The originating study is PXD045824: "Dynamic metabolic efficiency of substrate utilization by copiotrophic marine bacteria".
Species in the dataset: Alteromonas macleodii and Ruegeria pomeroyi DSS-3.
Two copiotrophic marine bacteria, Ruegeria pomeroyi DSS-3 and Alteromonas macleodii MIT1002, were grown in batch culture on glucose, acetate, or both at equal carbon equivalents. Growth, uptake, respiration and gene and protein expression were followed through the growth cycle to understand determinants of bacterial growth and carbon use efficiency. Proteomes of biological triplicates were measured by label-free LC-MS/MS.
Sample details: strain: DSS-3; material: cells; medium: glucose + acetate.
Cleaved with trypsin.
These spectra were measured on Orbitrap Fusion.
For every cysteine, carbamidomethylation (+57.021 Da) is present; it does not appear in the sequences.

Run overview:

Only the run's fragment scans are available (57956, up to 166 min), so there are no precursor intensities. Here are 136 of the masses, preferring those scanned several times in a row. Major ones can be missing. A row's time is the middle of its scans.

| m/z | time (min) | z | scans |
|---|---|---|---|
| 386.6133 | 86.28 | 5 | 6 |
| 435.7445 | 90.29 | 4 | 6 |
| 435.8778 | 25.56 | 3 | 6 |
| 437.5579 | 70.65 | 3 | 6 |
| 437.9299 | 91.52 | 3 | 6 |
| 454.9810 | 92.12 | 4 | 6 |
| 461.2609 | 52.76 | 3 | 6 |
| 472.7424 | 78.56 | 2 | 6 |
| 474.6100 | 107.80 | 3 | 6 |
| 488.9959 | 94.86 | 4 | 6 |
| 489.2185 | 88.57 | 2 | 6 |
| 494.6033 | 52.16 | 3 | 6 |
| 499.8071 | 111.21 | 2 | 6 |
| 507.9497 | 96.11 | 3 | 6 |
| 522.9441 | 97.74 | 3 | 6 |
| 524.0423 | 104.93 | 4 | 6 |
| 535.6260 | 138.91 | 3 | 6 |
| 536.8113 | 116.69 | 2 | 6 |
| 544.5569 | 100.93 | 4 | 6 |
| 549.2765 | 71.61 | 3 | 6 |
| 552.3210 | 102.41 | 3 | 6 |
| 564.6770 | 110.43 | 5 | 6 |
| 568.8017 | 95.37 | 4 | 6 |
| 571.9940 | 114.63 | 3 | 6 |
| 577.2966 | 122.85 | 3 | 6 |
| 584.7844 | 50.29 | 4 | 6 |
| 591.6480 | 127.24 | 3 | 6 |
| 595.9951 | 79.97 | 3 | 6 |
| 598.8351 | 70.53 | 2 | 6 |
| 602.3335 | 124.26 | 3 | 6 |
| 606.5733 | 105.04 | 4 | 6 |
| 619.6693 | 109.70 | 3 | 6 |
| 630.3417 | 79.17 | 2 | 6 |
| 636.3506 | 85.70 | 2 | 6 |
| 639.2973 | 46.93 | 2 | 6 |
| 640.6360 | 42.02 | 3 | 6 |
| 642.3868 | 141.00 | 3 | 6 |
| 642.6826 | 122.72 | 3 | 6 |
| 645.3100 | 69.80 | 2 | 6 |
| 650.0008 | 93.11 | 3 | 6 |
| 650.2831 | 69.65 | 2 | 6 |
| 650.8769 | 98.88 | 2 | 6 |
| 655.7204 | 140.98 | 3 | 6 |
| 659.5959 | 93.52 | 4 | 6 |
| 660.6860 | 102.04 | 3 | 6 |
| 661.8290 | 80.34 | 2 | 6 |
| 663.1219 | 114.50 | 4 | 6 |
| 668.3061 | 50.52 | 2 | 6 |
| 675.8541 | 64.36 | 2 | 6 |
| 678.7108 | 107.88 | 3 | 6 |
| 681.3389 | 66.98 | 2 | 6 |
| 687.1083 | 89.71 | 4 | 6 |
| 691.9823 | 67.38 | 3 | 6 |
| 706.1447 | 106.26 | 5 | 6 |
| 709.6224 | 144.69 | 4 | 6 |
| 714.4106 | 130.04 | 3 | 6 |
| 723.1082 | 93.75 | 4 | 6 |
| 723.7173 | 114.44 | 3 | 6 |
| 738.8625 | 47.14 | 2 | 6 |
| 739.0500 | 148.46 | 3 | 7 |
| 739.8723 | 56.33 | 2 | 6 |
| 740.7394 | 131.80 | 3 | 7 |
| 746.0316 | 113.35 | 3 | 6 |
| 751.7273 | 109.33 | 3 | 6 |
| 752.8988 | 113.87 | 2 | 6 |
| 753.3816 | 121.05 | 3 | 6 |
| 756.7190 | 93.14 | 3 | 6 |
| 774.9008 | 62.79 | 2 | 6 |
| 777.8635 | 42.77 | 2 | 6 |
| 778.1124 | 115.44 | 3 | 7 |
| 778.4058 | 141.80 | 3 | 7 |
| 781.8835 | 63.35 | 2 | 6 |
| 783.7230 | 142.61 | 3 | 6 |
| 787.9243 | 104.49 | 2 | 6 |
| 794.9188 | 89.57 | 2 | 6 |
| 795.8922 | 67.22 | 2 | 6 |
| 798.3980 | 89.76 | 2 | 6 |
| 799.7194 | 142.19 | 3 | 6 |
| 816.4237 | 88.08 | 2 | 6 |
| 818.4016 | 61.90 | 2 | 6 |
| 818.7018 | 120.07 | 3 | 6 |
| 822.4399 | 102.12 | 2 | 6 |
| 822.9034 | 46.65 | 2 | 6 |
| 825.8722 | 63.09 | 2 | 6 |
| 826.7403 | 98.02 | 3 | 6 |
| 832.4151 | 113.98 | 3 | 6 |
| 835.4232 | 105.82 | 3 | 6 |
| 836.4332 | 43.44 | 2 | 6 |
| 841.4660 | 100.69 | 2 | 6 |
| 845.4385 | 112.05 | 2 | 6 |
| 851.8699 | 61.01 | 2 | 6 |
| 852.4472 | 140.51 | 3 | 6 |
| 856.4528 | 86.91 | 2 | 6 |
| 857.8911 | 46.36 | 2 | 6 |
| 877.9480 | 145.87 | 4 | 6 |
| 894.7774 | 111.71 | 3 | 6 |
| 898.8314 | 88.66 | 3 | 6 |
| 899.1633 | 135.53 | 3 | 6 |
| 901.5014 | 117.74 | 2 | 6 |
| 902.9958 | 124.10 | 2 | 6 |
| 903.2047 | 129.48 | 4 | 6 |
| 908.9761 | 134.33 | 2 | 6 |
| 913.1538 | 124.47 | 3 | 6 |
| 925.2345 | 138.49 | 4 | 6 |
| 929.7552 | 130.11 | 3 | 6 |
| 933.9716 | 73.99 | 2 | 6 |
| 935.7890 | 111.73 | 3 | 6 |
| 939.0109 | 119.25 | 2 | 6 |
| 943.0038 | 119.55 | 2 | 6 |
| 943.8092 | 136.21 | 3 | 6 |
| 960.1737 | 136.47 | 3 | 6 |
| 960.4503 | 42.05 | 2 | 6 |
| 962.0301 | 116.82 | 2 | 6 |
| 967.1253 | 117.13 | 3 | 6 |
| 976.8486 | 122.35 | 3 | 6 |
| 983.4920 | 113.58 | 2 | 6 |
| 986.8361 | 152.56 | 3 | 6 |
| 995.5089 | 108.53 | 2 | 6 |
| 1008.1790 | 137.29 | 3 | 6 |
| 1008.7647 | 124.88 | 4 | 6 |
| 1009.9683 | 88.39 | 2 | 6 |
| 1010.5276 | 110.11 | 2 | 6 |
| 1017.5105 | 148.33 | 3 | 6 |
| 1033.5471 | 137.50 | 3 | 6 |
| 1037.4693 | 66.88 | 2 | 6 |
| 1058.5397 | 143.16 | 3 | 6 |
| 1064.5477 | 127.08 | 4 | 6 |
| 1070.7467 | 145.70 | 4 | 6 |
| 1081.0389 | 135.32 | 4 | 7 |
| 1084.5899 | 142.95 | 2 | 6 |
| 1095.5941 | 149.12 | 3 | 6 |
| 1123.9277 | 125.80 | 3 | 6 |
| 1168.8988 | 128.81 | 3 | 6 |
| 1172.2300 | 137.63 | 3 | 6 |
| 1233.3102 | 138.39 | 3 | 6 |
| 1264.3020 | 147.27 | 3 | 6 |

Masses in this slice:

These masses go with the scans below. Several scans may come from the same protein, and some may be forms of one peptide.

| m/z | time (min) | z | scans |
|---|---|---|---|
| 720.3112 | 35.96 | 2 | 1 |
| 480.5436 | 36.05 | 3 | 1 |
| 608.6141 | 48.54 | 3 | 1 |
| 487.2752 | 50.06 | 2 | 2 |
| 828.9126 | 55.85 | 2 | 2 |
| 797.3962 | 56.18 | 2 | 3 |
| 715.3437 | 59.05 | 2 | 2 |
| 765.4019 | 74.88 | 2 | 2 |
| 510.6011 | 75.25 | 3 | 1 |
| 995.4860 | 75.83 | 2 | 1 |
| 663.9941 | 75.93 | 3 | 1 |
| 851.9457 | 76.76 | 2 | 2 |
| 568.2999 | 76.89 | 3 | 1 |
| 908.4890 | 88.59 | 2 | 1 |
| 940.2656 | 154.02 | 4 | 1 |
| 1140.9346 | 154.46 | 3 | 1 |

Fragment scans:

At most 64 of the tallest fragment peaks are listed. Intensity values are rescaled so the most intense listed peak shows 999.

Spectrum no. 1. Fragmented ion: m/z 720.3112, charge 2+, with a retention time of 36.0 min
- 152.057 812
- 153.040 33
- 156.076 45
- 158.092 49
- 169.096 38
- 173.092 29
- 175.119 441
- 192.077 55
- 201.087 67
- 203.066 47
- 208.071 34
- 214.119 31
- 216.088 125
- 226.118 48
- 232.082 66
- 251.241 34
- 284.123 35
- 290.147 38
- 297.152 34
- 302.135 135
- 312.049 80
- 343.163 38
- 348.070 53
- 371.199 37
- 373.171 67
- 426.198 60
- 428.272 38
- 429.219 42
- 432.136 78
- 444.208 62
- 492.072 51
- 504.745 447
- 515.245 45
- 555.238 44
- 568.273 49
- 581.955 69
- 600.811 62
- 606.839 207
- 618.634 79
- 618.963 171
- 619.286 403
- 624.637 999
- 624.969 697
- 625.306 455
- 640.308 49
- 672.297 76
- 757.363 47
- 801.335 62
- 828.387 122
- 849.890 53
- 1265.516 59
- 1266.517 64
Ion assignments: 175.119 -> y1; 290.147 -> y2; 504.745 -> y8(2+); 619.286 -> y10(2+); 203.066 -> b2; 432.136 -> b4; 1265.516 -> b11; 158.092 -> y1-17; 429.219 -> y3-17; 757.363 -> y6-17; 828.387 -> y7-17; 1266.517 -> b11+i
Proposed sequence: SDNDYAQAERDR
How sure: 0.90
Protein: Co-chaperone DjlA N-terminal domain-containing protein (SPO1309, Q5LTV3)

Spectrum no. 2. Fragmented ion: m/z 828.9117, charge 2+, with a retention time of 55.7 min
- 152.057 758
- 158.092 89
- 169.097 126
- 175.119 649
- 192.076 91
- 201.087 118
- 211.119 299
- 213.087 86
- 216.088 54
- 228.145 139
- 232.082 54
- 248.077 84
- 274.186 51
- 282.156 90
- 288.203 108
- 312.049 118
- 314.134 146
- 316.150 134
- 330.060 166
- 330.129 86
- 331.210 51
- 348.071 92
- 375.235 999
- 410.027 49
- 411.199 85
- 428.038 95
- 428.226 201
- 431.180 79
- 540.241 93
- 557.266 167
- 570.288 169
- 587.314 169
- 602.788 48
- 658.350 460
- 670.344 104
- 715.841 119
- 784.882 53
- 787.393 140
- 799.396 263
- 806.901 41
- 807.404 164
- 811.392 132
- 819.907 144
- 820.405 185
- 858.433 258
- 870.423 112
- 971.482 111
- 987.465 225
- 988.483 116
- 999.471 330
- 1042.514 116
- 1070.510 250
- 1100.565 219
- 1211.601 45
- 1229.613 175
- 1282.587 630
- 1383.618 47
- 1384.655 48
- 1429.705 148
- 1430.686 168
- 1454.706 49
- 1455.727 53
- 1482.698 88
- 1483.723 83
Ion assignments: 175.119 -> y1; 274.186 -> y2; 375.235 -> y3; 587.314 -> y5; 658.350 -> y6; 787.393 -> y7; 858.433 -> y8; 987.465 -> y9; 1100.565 -> y10; 1229.613 -> y11; 228.145 -> b2; 428.226 -> b4; 557.266 -> b5; 670.344 -> b6; 799.396 -> b7; 870.423 -> b8; 999.471 -> b9; 1070.510 -> b10; 1282.587 -> b12; 1383.618 -> b13; 1482.698 -> b14; 158.092 -> y1-17; 570.288 -> y5-17; 1211.601 -> y11-18; 784.882 -> y14-17(2+); 211.119 -> b2-17; 282.156 -> b3-17; 411.199 -> b4-17; 540.241 -> b5-17; 971.482 -> a9; 1042.514 -> a10; 1454.706 -> a14; 819.907 -> precursor-18(2+); 820.405 -> precursor-17(2+); 169.097 -> internal AP; 201.087 -> internal AE; 213.087 -> internal PD; 314.134 -> internal PDT; 316.150 -> internal DTV; 330.129 -> internal AEE
Proposed sequence: ARAEELEAEAPDTVR
How sure: 0.99
Protein: Co-chaperone DjlA N-terminal domain-containing protein (SPO1309, Q5LTV3)

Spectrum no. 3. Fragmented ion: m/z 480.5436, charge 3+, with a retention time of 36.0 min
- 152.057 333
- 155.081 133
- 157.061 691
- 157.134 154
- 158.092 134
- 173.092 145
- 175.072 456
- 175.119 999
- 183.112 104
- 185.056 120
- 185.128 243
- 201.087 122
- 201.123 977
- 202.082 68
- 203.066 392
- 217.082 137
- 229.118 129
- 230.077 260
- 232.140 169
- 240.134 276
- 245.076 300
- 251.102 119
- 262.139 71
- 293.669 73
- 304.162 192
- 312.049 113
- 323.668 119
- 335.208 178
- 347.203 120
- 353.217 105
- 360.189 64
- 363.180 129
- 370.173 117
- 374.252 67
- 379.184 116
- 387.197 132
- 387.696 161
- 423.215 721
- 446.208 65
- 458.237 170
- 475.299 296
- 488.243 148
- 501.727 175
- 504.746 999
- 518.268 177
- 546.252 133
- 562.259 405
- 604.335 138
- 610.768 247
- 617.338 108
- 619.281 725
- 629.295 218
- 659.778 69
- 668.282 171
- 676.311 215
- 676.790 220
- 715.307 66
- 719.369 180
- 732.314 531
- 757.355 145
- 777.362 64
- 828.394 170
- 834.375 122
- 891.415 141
Same neutral mass as scan 1, at another charge and at about the same time. The peaks in common include that scan's b2, y1, y8(2+) and y10(2+).
Ion assignments: 175.119 -> y1; 323.668 -> y5(2+); 387.696 -> y6(2+); 423.215 -> y7(2+); 504.746 -> y8(2+); 562.259 -> y9(2+); 619.281 -> y10(2+); 676.790 -> y11(2+); 203.066 -> b2; 158.092 -> y1-17; 629.295 -> y5-17; 757.355 -> y6-17; 379.184 -> y6-17(2+); 828.394 -> y7-17; 610.768 -> y10-17(2+); 668.282 -> y11-17(2+); 185.056 -> b2-18; 175.072 -> a2; 173.092 -> internal AE-28; 201.087 -> internal AE; 202.082 -> internal DN-28; 230.077 -> internal DN
Proposed sequence: SDNDYAQAERDR
How sure: 0.99
Protein: Co-chaperone DjlA N-terminal domain-containing protein (SPO1309, Q5LTV3)

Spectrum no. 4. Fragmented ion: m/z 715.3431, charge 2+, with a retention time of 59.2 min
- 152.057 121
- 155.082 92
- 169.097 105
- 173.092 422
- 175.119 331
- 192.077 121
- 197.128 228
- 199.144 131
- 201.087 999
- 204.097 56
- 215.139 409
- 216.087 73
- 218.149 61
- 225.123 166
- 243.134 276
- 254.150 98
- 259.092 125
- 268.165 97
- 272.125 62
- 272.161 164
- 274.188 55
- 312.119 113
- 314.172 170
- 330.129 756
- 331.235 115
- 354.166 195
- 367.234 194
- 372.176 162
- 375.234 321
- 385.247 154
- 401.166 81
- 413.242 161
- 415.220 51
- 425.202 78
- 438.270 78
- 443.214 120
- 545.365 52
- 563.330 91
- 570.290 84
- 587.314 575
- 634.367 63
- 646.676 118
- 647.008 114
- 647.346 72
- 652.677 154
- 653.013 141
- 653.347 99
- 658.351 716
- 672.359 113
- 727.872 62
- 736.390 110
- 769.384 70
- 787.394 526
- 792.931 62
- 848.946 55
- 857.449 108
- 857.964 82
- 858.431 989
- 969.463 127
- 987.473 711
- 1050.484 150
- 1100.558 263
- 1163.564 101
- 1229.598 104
Compared with scan 2, the neutral mass is about 227.14 Da lighter. Recurring here: scan 2's y3, y5, y6, y7, y8, y9, y10 and y11. Shifted by that mass: that scan's b4 to 201.087 (b2 here), b5 to 330.129 (b3 here), b6 to 443.214 (b4 here).
Ion assignments: 175.119 -> y1; 274.188 -> y2; 375.234 -> y3; 587.314 -> y5; 658.351 -> y6; 787.394 -> y7; 858.431 -> y8; 987.473 -> y9; 1100.558 -> y10; 1229.598 -> y11; 201.087 -> b2; 330.129 -> b3; 443.214 -> b4; 570.290 -> y5-17; 769.384 -> y7-18; 969.463 -> y9-18; 312.119 -> b3-18; 425.202 -> b4-18; 173.092 -> a2; 415.220 -> a4; 169.097 -> internal AP; 215.139 -> internal EL-28; 225.123 -> internal EL-18; 243.134 -> internal EL; 259.092 -> internal EE; 272.125 -> internal AEA; 314.172 -> internal LEA; 354.166 -> internal EEL-18; 372.176 -> internal EEL; 401.166 -> internal EAEA
Proposed sequence: AEELEAEAPDTVR
How sure: 0.99
Protein: Co-chaperone DjlA N-terminal domain-containing protein (SPO1309, Q5LTV3)

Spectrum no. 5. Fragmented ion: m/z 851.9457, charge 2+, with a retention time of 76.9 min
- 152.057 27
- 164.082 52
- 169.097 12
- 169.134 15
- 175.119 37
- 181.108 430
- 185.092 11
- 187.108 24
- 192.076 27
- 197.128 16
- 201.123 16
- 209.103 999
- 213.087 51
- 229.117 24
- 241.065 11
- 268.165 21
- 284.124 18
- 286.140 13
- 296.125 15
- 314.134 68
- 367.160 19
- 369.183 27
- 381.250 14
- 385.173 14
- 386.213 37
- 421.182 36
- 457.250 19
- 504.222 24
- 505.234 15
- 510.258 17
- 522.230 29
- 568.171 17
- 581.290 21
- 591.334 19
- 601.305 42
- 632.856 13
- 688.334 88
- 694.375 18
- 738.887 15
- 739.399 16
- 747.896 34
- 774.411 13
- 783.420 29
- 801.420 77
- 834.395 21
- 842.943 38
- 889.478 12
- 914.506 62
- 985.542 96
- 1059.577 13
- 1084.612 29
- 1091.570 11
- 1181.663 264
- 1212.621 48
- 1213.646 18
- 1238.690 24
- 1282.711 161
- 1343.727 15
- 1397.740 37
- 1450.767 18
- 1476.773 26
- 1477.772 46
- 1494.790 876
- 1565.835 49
Ion assignments: 175.119 -> y1; 386.213 -> y3; 457.250 -> y4; 601.305 -> y6; 688.334 -> y7; 801.420 -> y8; 914.506 -> y9; 985.542 -> y10; 1084.612 -> y11; 1181.663 -> y12; 591.334 -> y12(2+); 1282.711 -> y13; 1397.740 -> y14; 1494.790 -> y15; 747.896 -> y15(2+); 1565.835 -> y16; 783.420 -> y16(2+); 209.103 -> b2; 421.182 -> b4; 522.230 -> b5; 369.183 -> y3-17; 632.856 -> y13-18(2+); 1476.773 -> y15-18; 1477.772 -> y15-17; 738.887 -> y15-18(2+); 774.411 -> y16-18(2+); 504.222 -> b5-18; 181.108 -> a2; 842.943 -> precursor-18(2+); 169.097 -> internal AP; 169.134 -> internal PV-28; 185.092 -> internal PD-28; 197.128 -> internal PV; 201.123 -> internal LS; 213.087 -> internal PD; 268.165 -> internal PVA; 284.124 -> internal APD; 296.125 -> internal PDT-18; 314.134 -> internal PDT; 381.250 -> internal PVAL; 385.173 -> internal APDT; 510.258 -> internal PDTPV; 581.290 -> internal PDTPVA
Proposed sequence: HAPDTPVALLSGSAPNR
How sure: 0.99
Protein: DNA-binding response regulator, LuxR family (SPO0161, Q5LWW0)

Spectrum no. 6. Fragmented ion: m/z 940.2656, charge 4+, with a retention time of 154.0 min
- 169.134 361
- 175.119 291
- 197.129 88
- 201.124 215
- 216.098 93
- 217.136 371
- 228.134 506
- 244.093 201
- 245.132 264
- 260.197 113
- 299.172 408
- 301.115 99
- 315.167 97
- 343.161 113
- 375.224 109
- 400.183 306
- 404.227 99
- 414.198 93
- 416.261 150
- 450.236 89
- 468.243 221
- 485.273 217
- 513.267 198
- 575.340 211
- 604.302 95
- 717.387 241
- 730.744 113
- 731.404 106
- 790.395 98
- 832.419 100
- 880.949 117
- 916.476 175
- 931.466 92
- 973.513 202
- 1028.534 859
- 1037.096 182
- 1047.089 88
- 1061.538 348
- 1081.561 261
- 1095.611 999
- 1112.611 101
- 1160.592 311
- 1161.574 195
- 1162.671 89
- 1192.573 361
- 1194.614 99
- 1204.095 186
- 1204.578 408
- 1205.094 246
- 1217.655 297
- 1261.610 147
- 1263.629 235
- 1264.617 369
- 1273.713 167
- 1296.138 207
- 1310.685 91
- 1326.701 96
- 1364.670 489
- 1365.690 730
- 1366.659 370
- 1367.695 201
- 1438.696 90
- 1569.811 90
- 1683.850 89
Ion assignments: 175.119 -> y1; 404.227 -> y4; 604.302 -> y6; 717.387 -> y7; 832.419 -> y8; 1028.534 -> y10; 1326.701 -> y13; 1569.811 -> y15; 1047.089 -> y20(2+); 1095.611 -> y21(2+); 730.744 -> y21(3+); 1273.713 -> y24(2+); 245.132 -> b2; 1081.561 -> b12-18; 217.136 -> a2; 216.098 -> internal ASG; 299.172 -> internal ANL; 315.167 -> internal DKA
Proposed sequence: IMASGPVTAALSLLNEPPLSILDKANLPVDLAEGTAR
How sure: 0.90
Protein: AsmA-like C-terminal domain-containing protein (SPO2227, Q5LRA2)
Probable second peptide in the scan: VADNITAMSDGNLTVDLK, charge 2, m/z 938.97; its peaks: 260.197 -> y2; 375.224 -> y3; 400.183 -> b4; 513.267 -> b5; 575.340 -> y5; 1263.629 -> y12; 1364.670 -> y13

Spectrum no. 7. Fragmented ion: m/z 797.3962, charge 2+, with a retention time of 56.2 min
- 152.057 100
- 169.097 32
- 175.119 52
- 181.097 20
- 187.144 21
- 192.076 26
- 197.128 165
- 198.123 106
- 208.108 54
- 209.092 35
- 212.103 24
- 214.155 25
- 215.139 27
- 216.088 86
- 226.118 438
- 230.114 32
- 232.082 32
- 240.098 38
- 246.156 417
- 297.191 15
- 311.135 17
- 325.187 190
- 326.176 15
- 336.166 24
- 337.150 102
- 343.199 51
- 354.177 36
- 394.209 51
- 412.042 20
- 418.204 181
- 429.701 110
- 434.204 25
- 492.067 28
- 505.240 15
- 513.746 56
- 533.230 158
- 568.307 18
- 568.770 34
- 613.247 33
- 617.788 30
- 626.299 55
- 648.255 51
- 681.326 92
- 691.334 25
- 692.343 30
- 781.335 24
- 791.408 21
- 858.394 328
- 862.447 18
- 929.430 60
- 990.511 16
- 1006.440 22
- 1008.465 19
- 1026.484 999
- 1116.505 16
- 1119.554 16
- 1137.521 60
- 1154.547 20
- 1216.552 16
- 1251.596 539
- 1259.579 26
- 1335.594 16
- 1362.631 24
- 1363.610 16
Ion assignments: 175.119 -> y1; 246.156 -> y2; 418.204 -> y4; 533.230 -> y5; 648.255 -> y6; 858.394 -> y8; 429.701 -> y8(2+); 929.430 -> y9; 1026.484 -> y10; 513.746 -> y10(2+); 1154.547 -> y11; 1251.596 -> y12; 626.299 -> y12(2+); 215.139 -> b2; 343.199 -> b3; 568.307 -> b5; 1008.465 -> y10-18; 1137.521 -> y11-17; 568.770 -> y11-18(2+); 617.788 -> y12-17(2+); 1362.631 -> y13-17; 681.326 -> y13-18(2+); 197.128 -> b2-18; 325.187 -> b3-18; 187.144 -> a2; 169.097 -> internal PA; 198.123 -> internal QP-28; 212.103 -> internal TQ-18; 226.118 -> internal QP; 230.114 -> internal TQ; 354.177 -> internal QPQ; 394.209 -> internal PQPA; 613.247 -> internal PLDDGD
Proposed sequence: LTQPQPAPLDDGDAR
How sure: 0.99
Protein: Co-chaperone DjlA N-terminal domain-containing protein (SPO1309, Q5LTV3)

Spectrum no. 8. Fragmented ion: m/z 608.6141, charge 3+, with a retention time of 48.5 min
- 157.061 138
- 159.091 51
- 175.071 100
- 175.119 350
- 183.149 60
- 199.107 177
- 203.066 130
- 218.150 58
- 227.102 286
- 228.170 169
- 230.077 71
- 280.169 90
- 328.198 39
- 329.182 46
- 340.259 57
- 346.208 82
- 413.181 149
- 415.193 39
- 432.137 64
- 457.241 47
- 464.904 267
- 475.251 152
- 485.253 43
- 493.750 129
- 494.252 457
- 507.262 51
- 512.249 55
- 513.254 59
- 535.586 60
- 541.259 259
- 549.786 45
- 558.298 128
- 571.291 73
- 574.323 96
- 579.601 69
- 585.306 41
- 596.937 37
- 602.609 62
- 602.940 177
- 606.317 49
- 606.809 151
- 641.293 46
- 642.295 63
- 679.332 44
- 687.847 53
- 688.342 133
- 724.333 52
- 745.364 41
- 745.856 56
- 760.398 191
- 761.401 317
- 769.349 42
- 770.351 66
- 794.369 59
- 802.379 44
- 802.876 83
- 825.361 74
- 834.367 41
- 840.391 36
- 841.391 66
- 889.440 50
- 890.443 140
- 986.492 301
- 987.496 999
Compared with scan 1, this peptide measures about 384.21 Da heavier. Shared peaks include that scan's b2, b4 and y1.
Ion assignments: 175.119 -> y1; 280.169 -> y4(2+); 541.259 -> y13(3+); 579.601 -> y14(3+); 203.066 -> b2; 432.137 -> b4; 825.361 -> b14(2+); 507.262 -> y8-17(2+); 571.291 -> y9-17(2+); 606.317 -> y10-18(2+); 606.809 -> y10-17(2+); 687.847 -> y11-18(2+); 688.342 -> y11-17(2+); 745.364 -> y12-18(2+); 745.856 -> y12-17(2+); 802.379 -> y13-18(2+); 802.876 -> y13-17(2+); 175.071 -> a2; 602.609 -> precursor-18(3+); 602.940 -> precursor-17(3+)
Proposed sequence: SDNDYAQAERDRIDR
How sure: 0.90
Protein: Co-chaperone DjlA N-terminal domain-containing protein (SPO1309, Q5LTV3)
Probable second peptide in the scan: VKPEWVEQAK, charge 2, m/z 607.33; its peaks: 218.150 -> y2; 228.170 -> b2; 346.208 -> y3; 475.251 -> y4; 574.323 -> y5; 760.398 -> y6; 889.440 -> y7; 986.492 -> y8

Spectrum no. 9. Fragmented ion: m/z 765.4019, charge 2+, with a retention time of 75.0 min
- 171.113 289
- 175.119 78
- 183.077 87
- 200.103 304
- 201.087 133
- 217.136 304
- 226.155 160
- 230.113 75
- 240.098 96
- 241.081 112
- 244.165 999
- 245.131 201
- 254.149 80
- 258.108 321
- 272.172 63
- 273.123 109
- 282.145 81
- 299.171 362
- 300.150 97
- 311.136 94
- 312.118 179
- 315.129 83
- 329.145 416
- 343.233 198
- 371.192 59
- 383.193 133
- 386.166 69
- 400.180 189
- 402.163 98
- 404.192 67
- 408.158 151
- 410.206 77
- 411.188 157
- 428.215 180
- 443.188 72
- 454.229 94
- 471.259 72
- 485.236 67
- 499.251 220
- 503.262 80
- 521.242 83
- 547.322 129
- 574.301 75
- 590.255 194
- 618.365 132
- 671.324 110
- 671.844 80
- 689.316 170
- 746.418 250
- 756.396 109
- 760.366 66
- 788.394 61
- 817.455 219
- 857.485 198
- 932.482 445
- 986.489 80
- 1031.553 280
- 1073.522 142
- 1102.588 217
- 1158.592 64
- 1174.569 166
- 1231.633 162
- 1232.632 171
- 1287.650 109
Ion assignments: 244.165 -> y2; 343.233 -> y3; 547.322 -> y5; 618.365 -> y6; 746.418 -> y8; 817.455 -> y9; 932.482 -> y10; 1031.553 -> y11; 1102.588 -> y12; 1231.633 -> y13; 171.113 -> b2; 299.171 -> b3; 428.215 -> b4; 499.251 -> b5; 226.155 -> y2-18; 282.145 -> b3-17; 410.206 -> b4-18; 411.188 -> b4-17; 471.259 -> a5; 756.396 -> precursor-18(2+); 183.077 -> internal EA-18; 200.103 -> internal AQ; 201.087 -> internal EA; 230.113 -> internal QE-28; 240.098 -> internal QE-18; 258.108 -> internal QE; 311.136 -> internal AQE-18; 315.129 -> internal DAGA; 329.145 -> internal AQE; 400.180 -> internal AQEA; 1232.632 -> y13+i
Proposed sequence: VAQEAVDAGAAGFVPK
How sure: 0.99
Protein: DNA-binding response regulator, LuxR family (SPO0161, Q5LWW0)
Probable second peptide in the scan: MILTSTEGQEGLPR, charge 2, m/z 766.39; its peaks: 175.119 -> y1; 245.131 -> b2; 272.172 -> y2; 986.489 -> y9; 1073.522 -> y10; 1174.569 -> y11; 1287.650 -> y12

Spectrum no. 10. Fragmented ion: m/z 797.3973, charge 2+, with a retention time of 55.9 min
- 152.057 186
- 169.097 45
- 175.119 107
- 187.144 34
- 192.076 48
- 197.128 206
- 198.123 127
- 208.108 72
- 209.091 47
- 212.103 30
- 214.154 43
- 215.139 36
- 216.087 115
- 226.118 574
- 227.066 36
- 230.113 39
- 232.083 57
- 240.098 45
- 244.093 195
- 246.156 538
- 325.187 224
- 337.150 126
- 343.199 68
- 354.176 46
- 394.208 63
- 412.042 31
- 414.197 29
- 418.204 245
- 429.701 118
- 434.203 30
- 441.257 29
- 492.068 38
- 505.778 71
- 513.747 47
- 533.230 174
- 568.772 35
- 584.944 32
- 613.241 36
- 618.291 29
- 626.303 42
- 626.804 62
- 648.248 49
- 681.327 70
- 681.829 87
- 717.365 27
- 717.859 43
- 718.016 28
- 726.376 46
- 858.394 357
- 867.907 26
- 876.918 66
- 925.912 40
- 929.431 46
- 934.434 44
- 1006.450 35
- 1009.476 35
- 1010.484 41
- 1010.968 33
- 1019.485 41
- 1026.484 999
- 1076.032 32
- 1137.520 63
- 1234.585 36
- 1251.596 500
Same precursor as scan 7 and at about the same time. Shared peaks include that scan's y5, y8, y8(2+), y9, y10, y10(2+), y12 and y12(2+).
Ion assignments: 175.119 -> y1; 246.156 -> y2; 418.204 -> y4; 533.230 -> y5; 858.394 -> y8; 429.701 -> y8(2+); 929.431 -> y9; 1026.484 -> y10; 513.747 -> y10(2+); 1251.596 -> y12; 626.303 -> y12(2+); 215.139 -> b2; 343.199 -> b3; 1137.520 -> y11-17; 568.772 -> y11-18(2+); 681.327 -> y13-18(2+); 197.128 -> b2-18; 325.187 -> b3-18; 187.144 -> a2; 169.097 -> internal PA; 198.123 -> internal QP-28; 212.103 -> internal TQ-18; 226.118 -> internal QP; 230.113 -> internal TQ; 244.093 -> internal GDA; 354.176 -> internal QPQ; 394.208 -> internal PQPA; 613.241 -> internal PLDDGD; 626.804 -> y12(2+)+i; 681.829 -> y13-18(2+)+i
Proposed sequence: LTQPQPAPLDDGDAR
How sure: 0.99
Protein: Co-chaperone DjlA N-terminal domain-containing protein (SPO1309, Q5LTV3)

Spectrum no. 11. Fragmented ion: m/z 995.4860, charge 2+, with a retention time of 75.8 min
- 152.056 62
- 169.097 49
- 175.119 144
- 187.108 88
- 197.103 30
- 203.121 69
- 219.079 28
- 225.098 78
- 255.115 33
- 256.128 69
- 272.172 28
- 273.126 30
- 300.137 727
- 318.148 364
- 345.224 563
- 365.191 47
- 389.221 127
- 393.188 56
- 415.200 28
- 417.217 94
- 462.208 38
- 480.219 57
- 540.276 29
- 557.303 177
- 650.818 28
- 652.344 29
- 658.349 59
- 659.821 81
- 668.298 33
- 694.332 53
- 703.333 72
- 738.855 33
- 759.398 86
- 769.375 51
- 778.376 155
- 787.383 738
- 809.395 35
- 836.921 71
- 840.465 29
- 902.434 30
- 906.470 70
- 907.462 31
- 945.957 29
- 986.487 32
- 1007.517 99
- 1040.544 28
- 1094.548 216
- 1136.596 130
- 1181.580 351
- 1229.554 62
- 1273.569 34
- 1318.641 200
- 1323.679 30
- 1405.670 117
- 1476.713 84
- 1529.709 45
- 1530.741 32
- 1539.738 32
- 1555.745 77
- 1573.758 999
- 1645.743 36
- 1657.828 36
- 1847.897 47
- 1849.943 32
Ion assignments: 175.119 -> y1; 345.224 -> y3; 557.303 -> y5; 658.349 -> y6; 759.398 -> y7; 906.470 -> y8; 1007.517 -> y9; 1094.548 -> y10; 1181.580 -> y11; 1318.641 -> y12; 659.821 -> y12(2+); 1405.670 -> y13; 703.333 -> y13(2+); 1476.713 -> y14; 738.855 -> y14(2+); 1573.758 -> y15; 787.383 -> y15(2+); 836.921 -> y16(2+); 902.434 -> y17(2+); 945.957 -> y18(2+); 187.108 -> b2; 318.148 -> b3; 417.217 -> b4; 809.395 -> b8; 1530.741 -> b15; 1645.743 -> b16; 540.276 -> y5-17; 650.818 -> y12-18(2+); 694.332 -> y13-18(2+); 1555.745 -> y15-18; 778.376 -> y15-18(2+); 169.097 -> b2-18; 300.137 -> b3-18; 389.221 -> a4; 986.487 -> precursor-18(2+); 197.103 -> internal SH-28; 219.079 -> internal SM; 225.098 -> internal SH; 256.128 -> internal PAS; 393.188 -> internal PASH; 415.200 -> internal SMVP; 480.219 -> internal PASHS
Proposed sequence: VSMVPASHSSTFTTPDGLR
How sure: 0.99
Protein: UPF0173 metal-dependent hydrolase SPO2976 (SPO2976, Q5LP74)

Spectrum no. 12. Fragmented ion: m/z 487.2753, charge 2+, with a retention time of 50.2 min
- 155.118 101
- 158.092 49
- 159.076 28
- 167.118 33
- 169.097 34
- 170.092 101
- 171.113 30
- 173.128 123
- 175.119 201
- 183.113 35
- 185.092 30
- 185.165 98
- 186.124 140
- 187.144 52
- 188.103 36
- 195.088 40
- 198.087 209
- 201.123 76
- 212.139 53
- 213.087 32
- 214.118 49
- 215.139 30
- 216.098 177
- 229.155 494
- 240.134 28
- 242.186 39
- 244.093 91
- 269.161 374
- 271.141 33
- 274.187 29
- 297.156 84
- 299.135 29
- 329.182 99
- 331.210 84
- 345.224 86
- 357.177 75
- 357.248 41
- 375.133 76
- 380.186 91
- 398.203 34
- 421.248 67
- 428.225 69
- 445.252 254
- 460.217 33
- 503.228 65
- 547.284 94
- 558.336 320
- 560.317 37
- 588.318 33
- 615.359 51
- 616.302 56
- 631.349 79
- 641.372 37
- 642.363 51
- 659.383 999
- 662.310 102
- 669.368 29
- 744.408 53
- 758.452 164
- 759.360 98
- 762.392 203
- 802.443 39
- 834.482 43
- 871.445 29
Ion assignments: 175.119 -> y1; 274.187 -> y2; 331.210 -> y3; 445.252 -> y4; 558.336 -> y5; 659.383 -> y6; 758.452 -> y7; 216.098 -> b3; 158.092 -> y1-17; 428.225 -> y4-17; 641.372 -> y6-18; 642.363 -> y6-17; 421.248 -> y8-18(2+); 198.087 -> b3-18; 297.156 -> b4-18; 398.203 -> b5-18; 188.103 -> a3; 159.076 -> internal GT; 173.128 -> internal TV-28; 183.113 -> internal TV-18; 187.144 -> internal TL-28; 201.123 -> internal TV; 215.139 -> internal TL; 271.141 -> internal NGV; 329.182 -> internal TLN
Proposed sequence: GGTVTLNGVR
How sure: 0.99
Protein: UPF0173 metal-dependent hydrolase SPO2976 (SPO2976, Q5LP74)

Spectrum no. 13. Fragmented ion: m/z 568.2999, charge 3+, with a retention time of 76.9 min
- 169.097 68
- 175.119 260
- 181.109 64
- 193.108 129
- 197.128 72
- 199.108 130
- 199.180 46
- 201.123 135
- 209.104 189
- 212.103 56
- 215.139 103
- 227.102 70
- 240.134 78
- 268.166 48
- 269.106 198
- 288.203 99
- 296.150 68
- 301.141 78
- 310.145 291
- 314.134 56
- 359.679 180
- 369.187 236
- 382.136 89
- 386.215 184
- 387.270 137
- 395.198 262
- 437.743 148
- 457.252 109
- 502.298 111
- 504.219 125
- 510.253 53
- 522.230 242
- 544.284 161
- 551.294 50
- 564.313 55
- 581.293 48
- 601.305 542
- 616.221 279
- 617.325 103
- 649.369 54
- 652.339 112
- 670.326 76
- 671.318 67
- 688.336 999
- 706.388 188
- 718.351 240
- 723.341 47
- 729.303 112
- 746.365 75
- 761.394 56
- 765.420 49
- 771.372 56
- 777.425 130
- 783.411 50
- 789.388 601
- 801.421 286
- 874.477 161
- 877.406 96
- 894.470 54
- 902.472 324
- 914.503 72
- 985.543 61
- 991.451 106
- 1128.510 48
The same neutral mass as scan 5, in a different charge state and at about the same time. The peaks in common include that scan's y3, y4, y6, y7, y8, y9, y10 and y16(2+).
Ion assignments: 175.119 -> y1; 386.215 -> y3; 457.252 -> y4; 544.284 -> y5; 601.305 -> y6; 688.336 -> y7; 801.421 -> y8; 914.503 -> y9; 985.543 -> y10; 783.411 -> y16(2+); 209.104 -> b2; 522.230 -> b5; 310.145 -> b6(2+); 718.351 -> b7; 359.679 -> b7(2+); 789.388 -> b8; 395.198 -> b8(2+); 902.472 -> b9; 369.187 -> y3-17; 670.326 -> y7-18; 504.219 -> b5-18; 301.141 -> b6-18(2+); 771.372 -> b8-18; 181.109 -> a2; 761.394 -> a8; 874.477 -> a9; 169.097 -> internal AP; 197.128 -> internal PV; 199.108 -> internal TP; 201.123 -> internal LS; 212.103 -> internal PN; 268.166 -> internal PVA; 314.134 -> internal PDT; 510.253 -> internal PDTPV; 581.293 -> internal PDTPVA
Proposed sequence: HAPDTPVALLSGSAPNR
How sure: 0.99
Protein: DNA-binding response regulator, LuxR family (SPO0161, Q5LWW0)
Probable second peptide in the scan: HMMTDLTPEKDGQINHNMEDDVIR, charge 5, m/z 568.66; its peaks: 269.106 -> b2; 288.203 -> y2; 387.270 -> y3; 502.298 -> y4; 616.221 -> b5; 617.325 -> y5; 729.303 -> b6; 746.365 -> y6; 877.406 -> y7; 991.451 -> y8; 1128.510 -> y9

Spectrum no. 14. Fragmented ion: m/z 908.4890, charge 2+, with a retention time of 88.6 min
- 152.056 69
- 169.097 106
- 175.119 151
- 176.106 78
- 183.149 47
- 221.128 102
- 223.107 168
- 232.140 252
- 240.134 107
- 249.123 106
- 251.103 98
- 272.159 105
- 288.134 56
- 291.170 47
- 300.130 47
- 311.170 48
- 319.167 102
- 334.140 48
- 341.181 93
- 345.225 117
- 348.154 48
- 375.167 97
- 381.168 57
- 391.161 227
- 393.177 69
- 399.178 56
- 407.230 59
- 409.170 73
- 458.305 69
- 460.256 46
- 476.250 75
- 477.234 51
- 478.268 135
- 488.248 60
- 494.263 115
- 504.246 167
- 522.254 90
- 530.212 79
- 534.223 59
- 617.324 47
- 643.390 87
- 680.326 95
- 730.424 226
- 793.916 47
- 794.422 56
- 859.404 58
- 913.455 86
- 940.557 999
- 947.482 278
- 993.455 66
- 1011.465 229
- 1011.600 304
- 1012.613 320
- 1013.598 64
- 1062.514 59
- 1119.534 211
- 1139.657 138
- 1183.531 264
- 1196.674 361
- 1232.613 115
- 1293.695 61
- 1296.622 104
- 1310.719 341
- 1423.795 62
Ion assignments: 175.119 -> y1; 232.140 -> y2; 345.225 -> y3; 458.305 -> y4; 643.390 -> y6; 730.424 -> y7; 940.557 -> y9; 1011.600 -> y10; 1139.657 -> y11; 1196.674 -> y12; 1310.719 -> y13; 1423.795 -> y14; 249.123 -> b2; 393.177 -> b4; 1293.695 -> y13-17; 288.134 -> b3-18; 375.167 -> b4-18; 488.248 -> b5-18; 221.128 -> a2; 169.097 -> internal AP; 300.130 -> internal NGQ
Proposed sequence: FTGSLNGQAPISGQLIGR
How sure: 0.99
Protein: AsmA-like C-terminal domain-containing protein (SPO2227, Q5LRA2)
Probable second peptide in the scan: SYTGLIGDPAYSDAM[+15.9949]IK, charge 2, m/z 909.44; its peaks: 251.103 -> b2; 407.230 -> y3; 409.170 -> b4; 478.268 -> y4; 522.254 -> b5; 680.326 -> y6; 1183.531 -> y11; 1296.622 -> y12

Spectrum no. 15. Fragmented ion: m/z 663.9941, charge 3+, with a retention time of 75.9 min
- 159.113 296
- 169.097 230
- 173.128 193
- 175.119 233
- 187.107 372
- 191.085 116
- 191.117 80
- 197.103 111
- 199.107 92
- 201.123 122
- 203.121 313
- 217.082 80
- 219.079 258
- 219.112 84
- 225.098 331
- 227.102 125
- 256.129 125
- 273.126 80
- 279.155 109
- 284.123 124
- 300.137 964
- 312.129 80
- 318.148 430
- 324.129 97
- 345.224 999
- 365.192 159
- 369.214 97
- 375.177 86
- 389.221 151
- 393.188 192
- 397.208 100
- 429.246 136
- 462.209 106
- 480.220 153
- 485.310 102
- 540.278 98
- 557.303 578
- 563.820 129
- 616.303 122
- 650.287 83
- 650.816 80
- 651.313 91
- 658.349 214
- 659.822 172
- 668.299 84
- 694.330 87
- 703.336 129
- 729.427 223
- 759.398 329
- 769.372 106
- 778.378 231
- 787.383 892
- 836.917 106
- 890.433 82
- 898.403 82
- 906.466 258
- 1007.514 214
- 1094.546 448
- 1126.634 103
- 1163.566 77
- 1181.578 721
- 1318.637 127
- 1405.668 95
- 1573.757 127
Same neutral mass as scan 11, in a different charge state and at about the same time. Recurring here: scan 11's y11, y12, y12(2+), y13, y13(2+), y15, y15(2+) and y16(2+).
Ion assignments: 175.119 -> y1; 345.224 -> y3; 557.303 -> y5; 279.155 -> y5(2+); 658.349 -> y6; 759.398 -> y7; 906.466 -> y8; 1007.514 -> y9; 1094.546 -> y10; 1181.578 -> y11; 1318.637 -> y12; 659.822 -> y12(2+); 1405.668 -> y13; 703.336 -> y13(2+); 1573.757 -> y15; 787.383 -> y15(2+); 836.917 -> y16(2+); 187.107 -> b2; 318.148 -> b3; 540.278 -> y5-17; 1163.566 -> y11-18; 650.816 -> y12-18(2+); 651.313 -> y12-17(2+); 694.330 -> y13-18(2+); 778.378 -> y15-18(2+); 169.097 -> b2-18; 300.137 -> b3-18; 159.113 -> a2; 191.085 -> internal SM-28; 197.103 -> internal SH-28; 199.107 -> internal TP; 219.079 -> internal SM; 225.098 -> internal SH; 256.129 -> internal PAS; 312.129 -> internal SHS; 393.188 -> internal PASH; 480.220 -> internal PASHS
Proposed sequence: VSMVPASHSSTFTTPDGLR
How sure: 0.99
Protein: UPF0173 metal-dependent hydrolase SPO2976 (SPO2976, Q5LP74)

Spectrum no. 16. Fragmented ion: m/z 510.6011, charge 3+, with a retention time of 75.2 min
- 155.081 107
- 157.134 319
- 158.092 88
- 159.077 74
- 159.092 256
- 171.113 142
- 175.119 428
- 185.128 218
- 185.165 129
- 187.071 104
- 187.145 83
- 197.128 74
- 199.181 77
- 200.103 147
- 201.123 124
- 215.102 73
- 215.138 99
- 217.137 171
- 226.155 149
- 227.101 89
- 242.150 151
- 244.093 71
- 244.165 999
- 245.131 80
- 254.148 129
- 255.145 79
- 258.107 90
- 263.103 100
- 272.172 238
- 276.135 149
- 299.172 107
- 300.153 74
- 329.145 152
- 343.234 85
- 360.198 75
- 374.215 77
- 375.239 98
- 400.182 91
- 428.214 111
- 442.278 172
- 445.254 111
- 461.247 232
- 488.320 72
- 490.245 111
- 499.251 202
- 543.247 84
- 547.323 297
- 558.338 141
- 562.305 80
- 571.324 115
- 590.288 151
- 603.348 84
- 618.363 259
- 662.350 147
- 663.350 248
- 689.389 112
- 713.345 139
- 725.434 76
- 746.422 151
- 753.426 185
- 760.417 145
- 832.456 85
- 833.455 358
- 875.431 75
The same neutral mass as scan 9, in a different charge state and at about the same time. Shared peaks include scan 9's b3, b4, b5, y2, y3, y5, y6 and y8.
Ion assignments: 244.165 -> y2; 343.234 -> y3; 547.323 -> y5; 618.363 -> y6; 746.422 -> y8; 171.113 -> b2; 299.172 -> b3; 428.214 -> b4; 499.251 -> b5; 713.345 -> b7; 226.155 -> y2-18; 200.103 -> internal AGA; 244.093 -> internal DAG; 276.135 -> internal AGF; 300.153 -> internal EAV; 329.145 -> internal AQE; 400.182 -> internal AQEA
Proposed sequence: VAQEAVDAGAAGFVPK
How sure: 0.99
Protein: DNA-binding response regulator, LuxR family (SPO0161, Q5LWW0)

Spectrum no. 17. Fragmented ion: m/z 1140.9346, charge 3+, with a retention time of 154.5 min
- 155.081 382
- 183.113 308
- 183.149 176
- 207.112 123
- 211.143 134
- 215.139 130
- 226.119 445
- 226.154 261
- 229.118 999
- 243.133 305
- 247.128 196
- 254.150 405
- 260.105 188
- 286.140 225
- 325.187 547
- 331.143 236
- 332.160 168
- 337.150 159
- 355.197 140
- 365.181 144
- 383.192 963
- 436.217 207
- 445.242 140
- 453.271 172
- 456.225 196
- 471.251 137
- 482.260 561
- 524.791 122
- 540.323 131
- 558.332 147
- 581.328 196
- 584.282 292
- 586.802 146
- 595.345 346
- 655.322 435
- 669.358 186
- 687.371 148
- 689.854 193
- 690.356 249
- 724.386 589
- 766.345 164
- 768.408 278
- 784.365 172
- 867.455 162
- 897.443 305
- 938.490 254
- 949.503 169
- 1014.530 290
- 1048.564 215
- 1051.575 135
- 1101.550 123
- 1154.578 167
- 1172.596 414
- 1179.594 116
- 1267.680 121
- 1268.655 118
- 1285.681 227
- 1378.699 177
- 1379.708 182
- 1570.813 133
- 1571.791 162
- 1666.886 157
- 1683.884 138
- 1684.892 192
Ion assignments: 247.128 -> y2; 690.356 -> y6; 1014.530 -> y9; 332.160 -> b3; 445.242 -> b4; 558.332 -> b5; 687.371 -> b6; 1101.550 -> b10; 1172.596 -> b11; 1285.681 -> b12; 1570.813 -> b15; 1683.884 -> b16; 229.118 -> y2-18; 540.323 -> b5-18; 669.358 -> b6-18; 1154.578 -> b11-18; 1267.680 -> b12-18; 1268.655 -> b12-17; 1666.886 -> b16-17; 207.112 -> a2; 254.150 -> internal PGV; 286.140 -> internal IDG; 325.187 -> internal PQV; 331.143 -> internal MQA; 383.192 -> internal DGLP; 453.271 -> internal PILE; 456.225 -> internal PQVM; 482.260 -> internal PGVEV; 581.328 -> internal PILEQ; 584.282 -> internal PQVMQ; 595.345 -> internal PGVEVI; 655.322 -> internal PQVMQA; 1684.892 -> b16+i
Proposed sequence: SFPILEQSAQALIDGLPGVEVIEPQVMQAIEV
How sure: 0.90
Protein: UPF0173 metal-dependent hydrolase SPO2976 (SPO2976, Q5LP74)

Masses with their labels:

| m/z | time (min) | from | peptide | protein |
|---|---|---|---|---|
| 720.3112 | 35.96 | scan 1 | SDNDYAQAERDR | Co-chaperone DjlA N-terminal domain-containing protein (Q5LTV3) |
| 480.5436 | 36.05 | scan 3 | SDNDYAQAERDR | Co-chaperone DjlA N-terminal domain-containing protein (Q5LTV3) |
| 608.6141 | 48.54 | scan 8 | SDNDYAQAERDRIDR | Co-chaperone DjlA N-terminal domain-containing protein (Q5LTV3) |
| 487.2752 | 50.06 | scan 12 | GGTVTLNGVR | SPO2976 |
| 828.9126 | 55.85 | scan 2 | ARAEELEAEAPDTVR | Co-chaperone DjlA N-terminal domain-containing protein (Q5LTV3) |
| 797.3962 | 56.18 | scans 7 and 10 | LTQPQPAPLDDGDAR | Co-chaperone DjlA N-terminal domain-containing protein (Q5LTV3) |
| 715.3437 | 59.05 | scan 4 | AEELEAEAPDTVR | Co-chaperone DjlA N-terminal domain-containing protein (Q5LTV3) |
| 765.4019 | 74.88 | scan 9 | VAQEAVDAGAAGFVPK | DNA-binding response regulator, LuxR family (Q5LWW0) |
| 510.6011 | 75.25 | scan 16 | VAQEAVDAGAAGFVPK | DNA-binding response regulator, LuxR family (Q5LWW0) |
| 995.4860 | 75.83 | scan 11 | VSMVPASHSSTFTTPDGLR | SPO2976 |
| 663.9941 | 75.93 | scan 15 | VSMVPASHSSTFTTPDGLR | SPO2976 |
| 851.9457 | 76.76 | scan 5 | HAPDTPVALLSGSAPNR | DNA-binding response regulator, LuxR family (Q5LWW0) |
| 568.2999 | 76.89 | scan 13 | HAPDTPVALLSGSAPNR | DNA-binding response regulator, LuxR family (Q5LWW0) |
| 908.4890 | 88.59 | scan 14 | FTGSLNGQAPISGQLIGR | AsmA-like C-terminal domain-containing protein (Q5LRA2) |
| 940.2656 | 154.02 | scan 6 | IMASGPVTAALSLLNEPPLSILDKANLPVDLAEGTAR | AsmA-like C-terminal domain-containing protein (Q5LRA2) |
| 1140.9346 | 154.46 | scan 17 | SFPILEQSAQALIDGLPGVEVIEPQVMQAIEV | SPO2976 |

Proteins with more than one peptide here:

- Scans 1, 2, 3, 4, 7, 8 and 10: 5 peptides of Co-chaperone DjlA N-terminal domain-containing protein (SPO1309, Q5LTV3). These scans cover residues 9-23, 36-50 and 68-82 of its 145 residues.
- Scans 5, 9, 13 and 16: 2 peptides of DNA-binding response regulator, LuxR family (SPO0161, Q5LWW0). These scans cover residues 71-103 of its 204 residues.
- Scans 6 and 14: 2 peptides of AsmA-like C-terminal domain-containing protein (SPO2227, Q5LRA2). These scans cover residues 571-607 and 891-908 of its 1140 residues.
- Scans 11, 12, 15 and 17: 3 peptides of UPF0173 metal-dependent hydrolase SPO2976 (SPO2976, Q5LP74). These scans cover residues 95-123 and 199-230 of its 230 residues.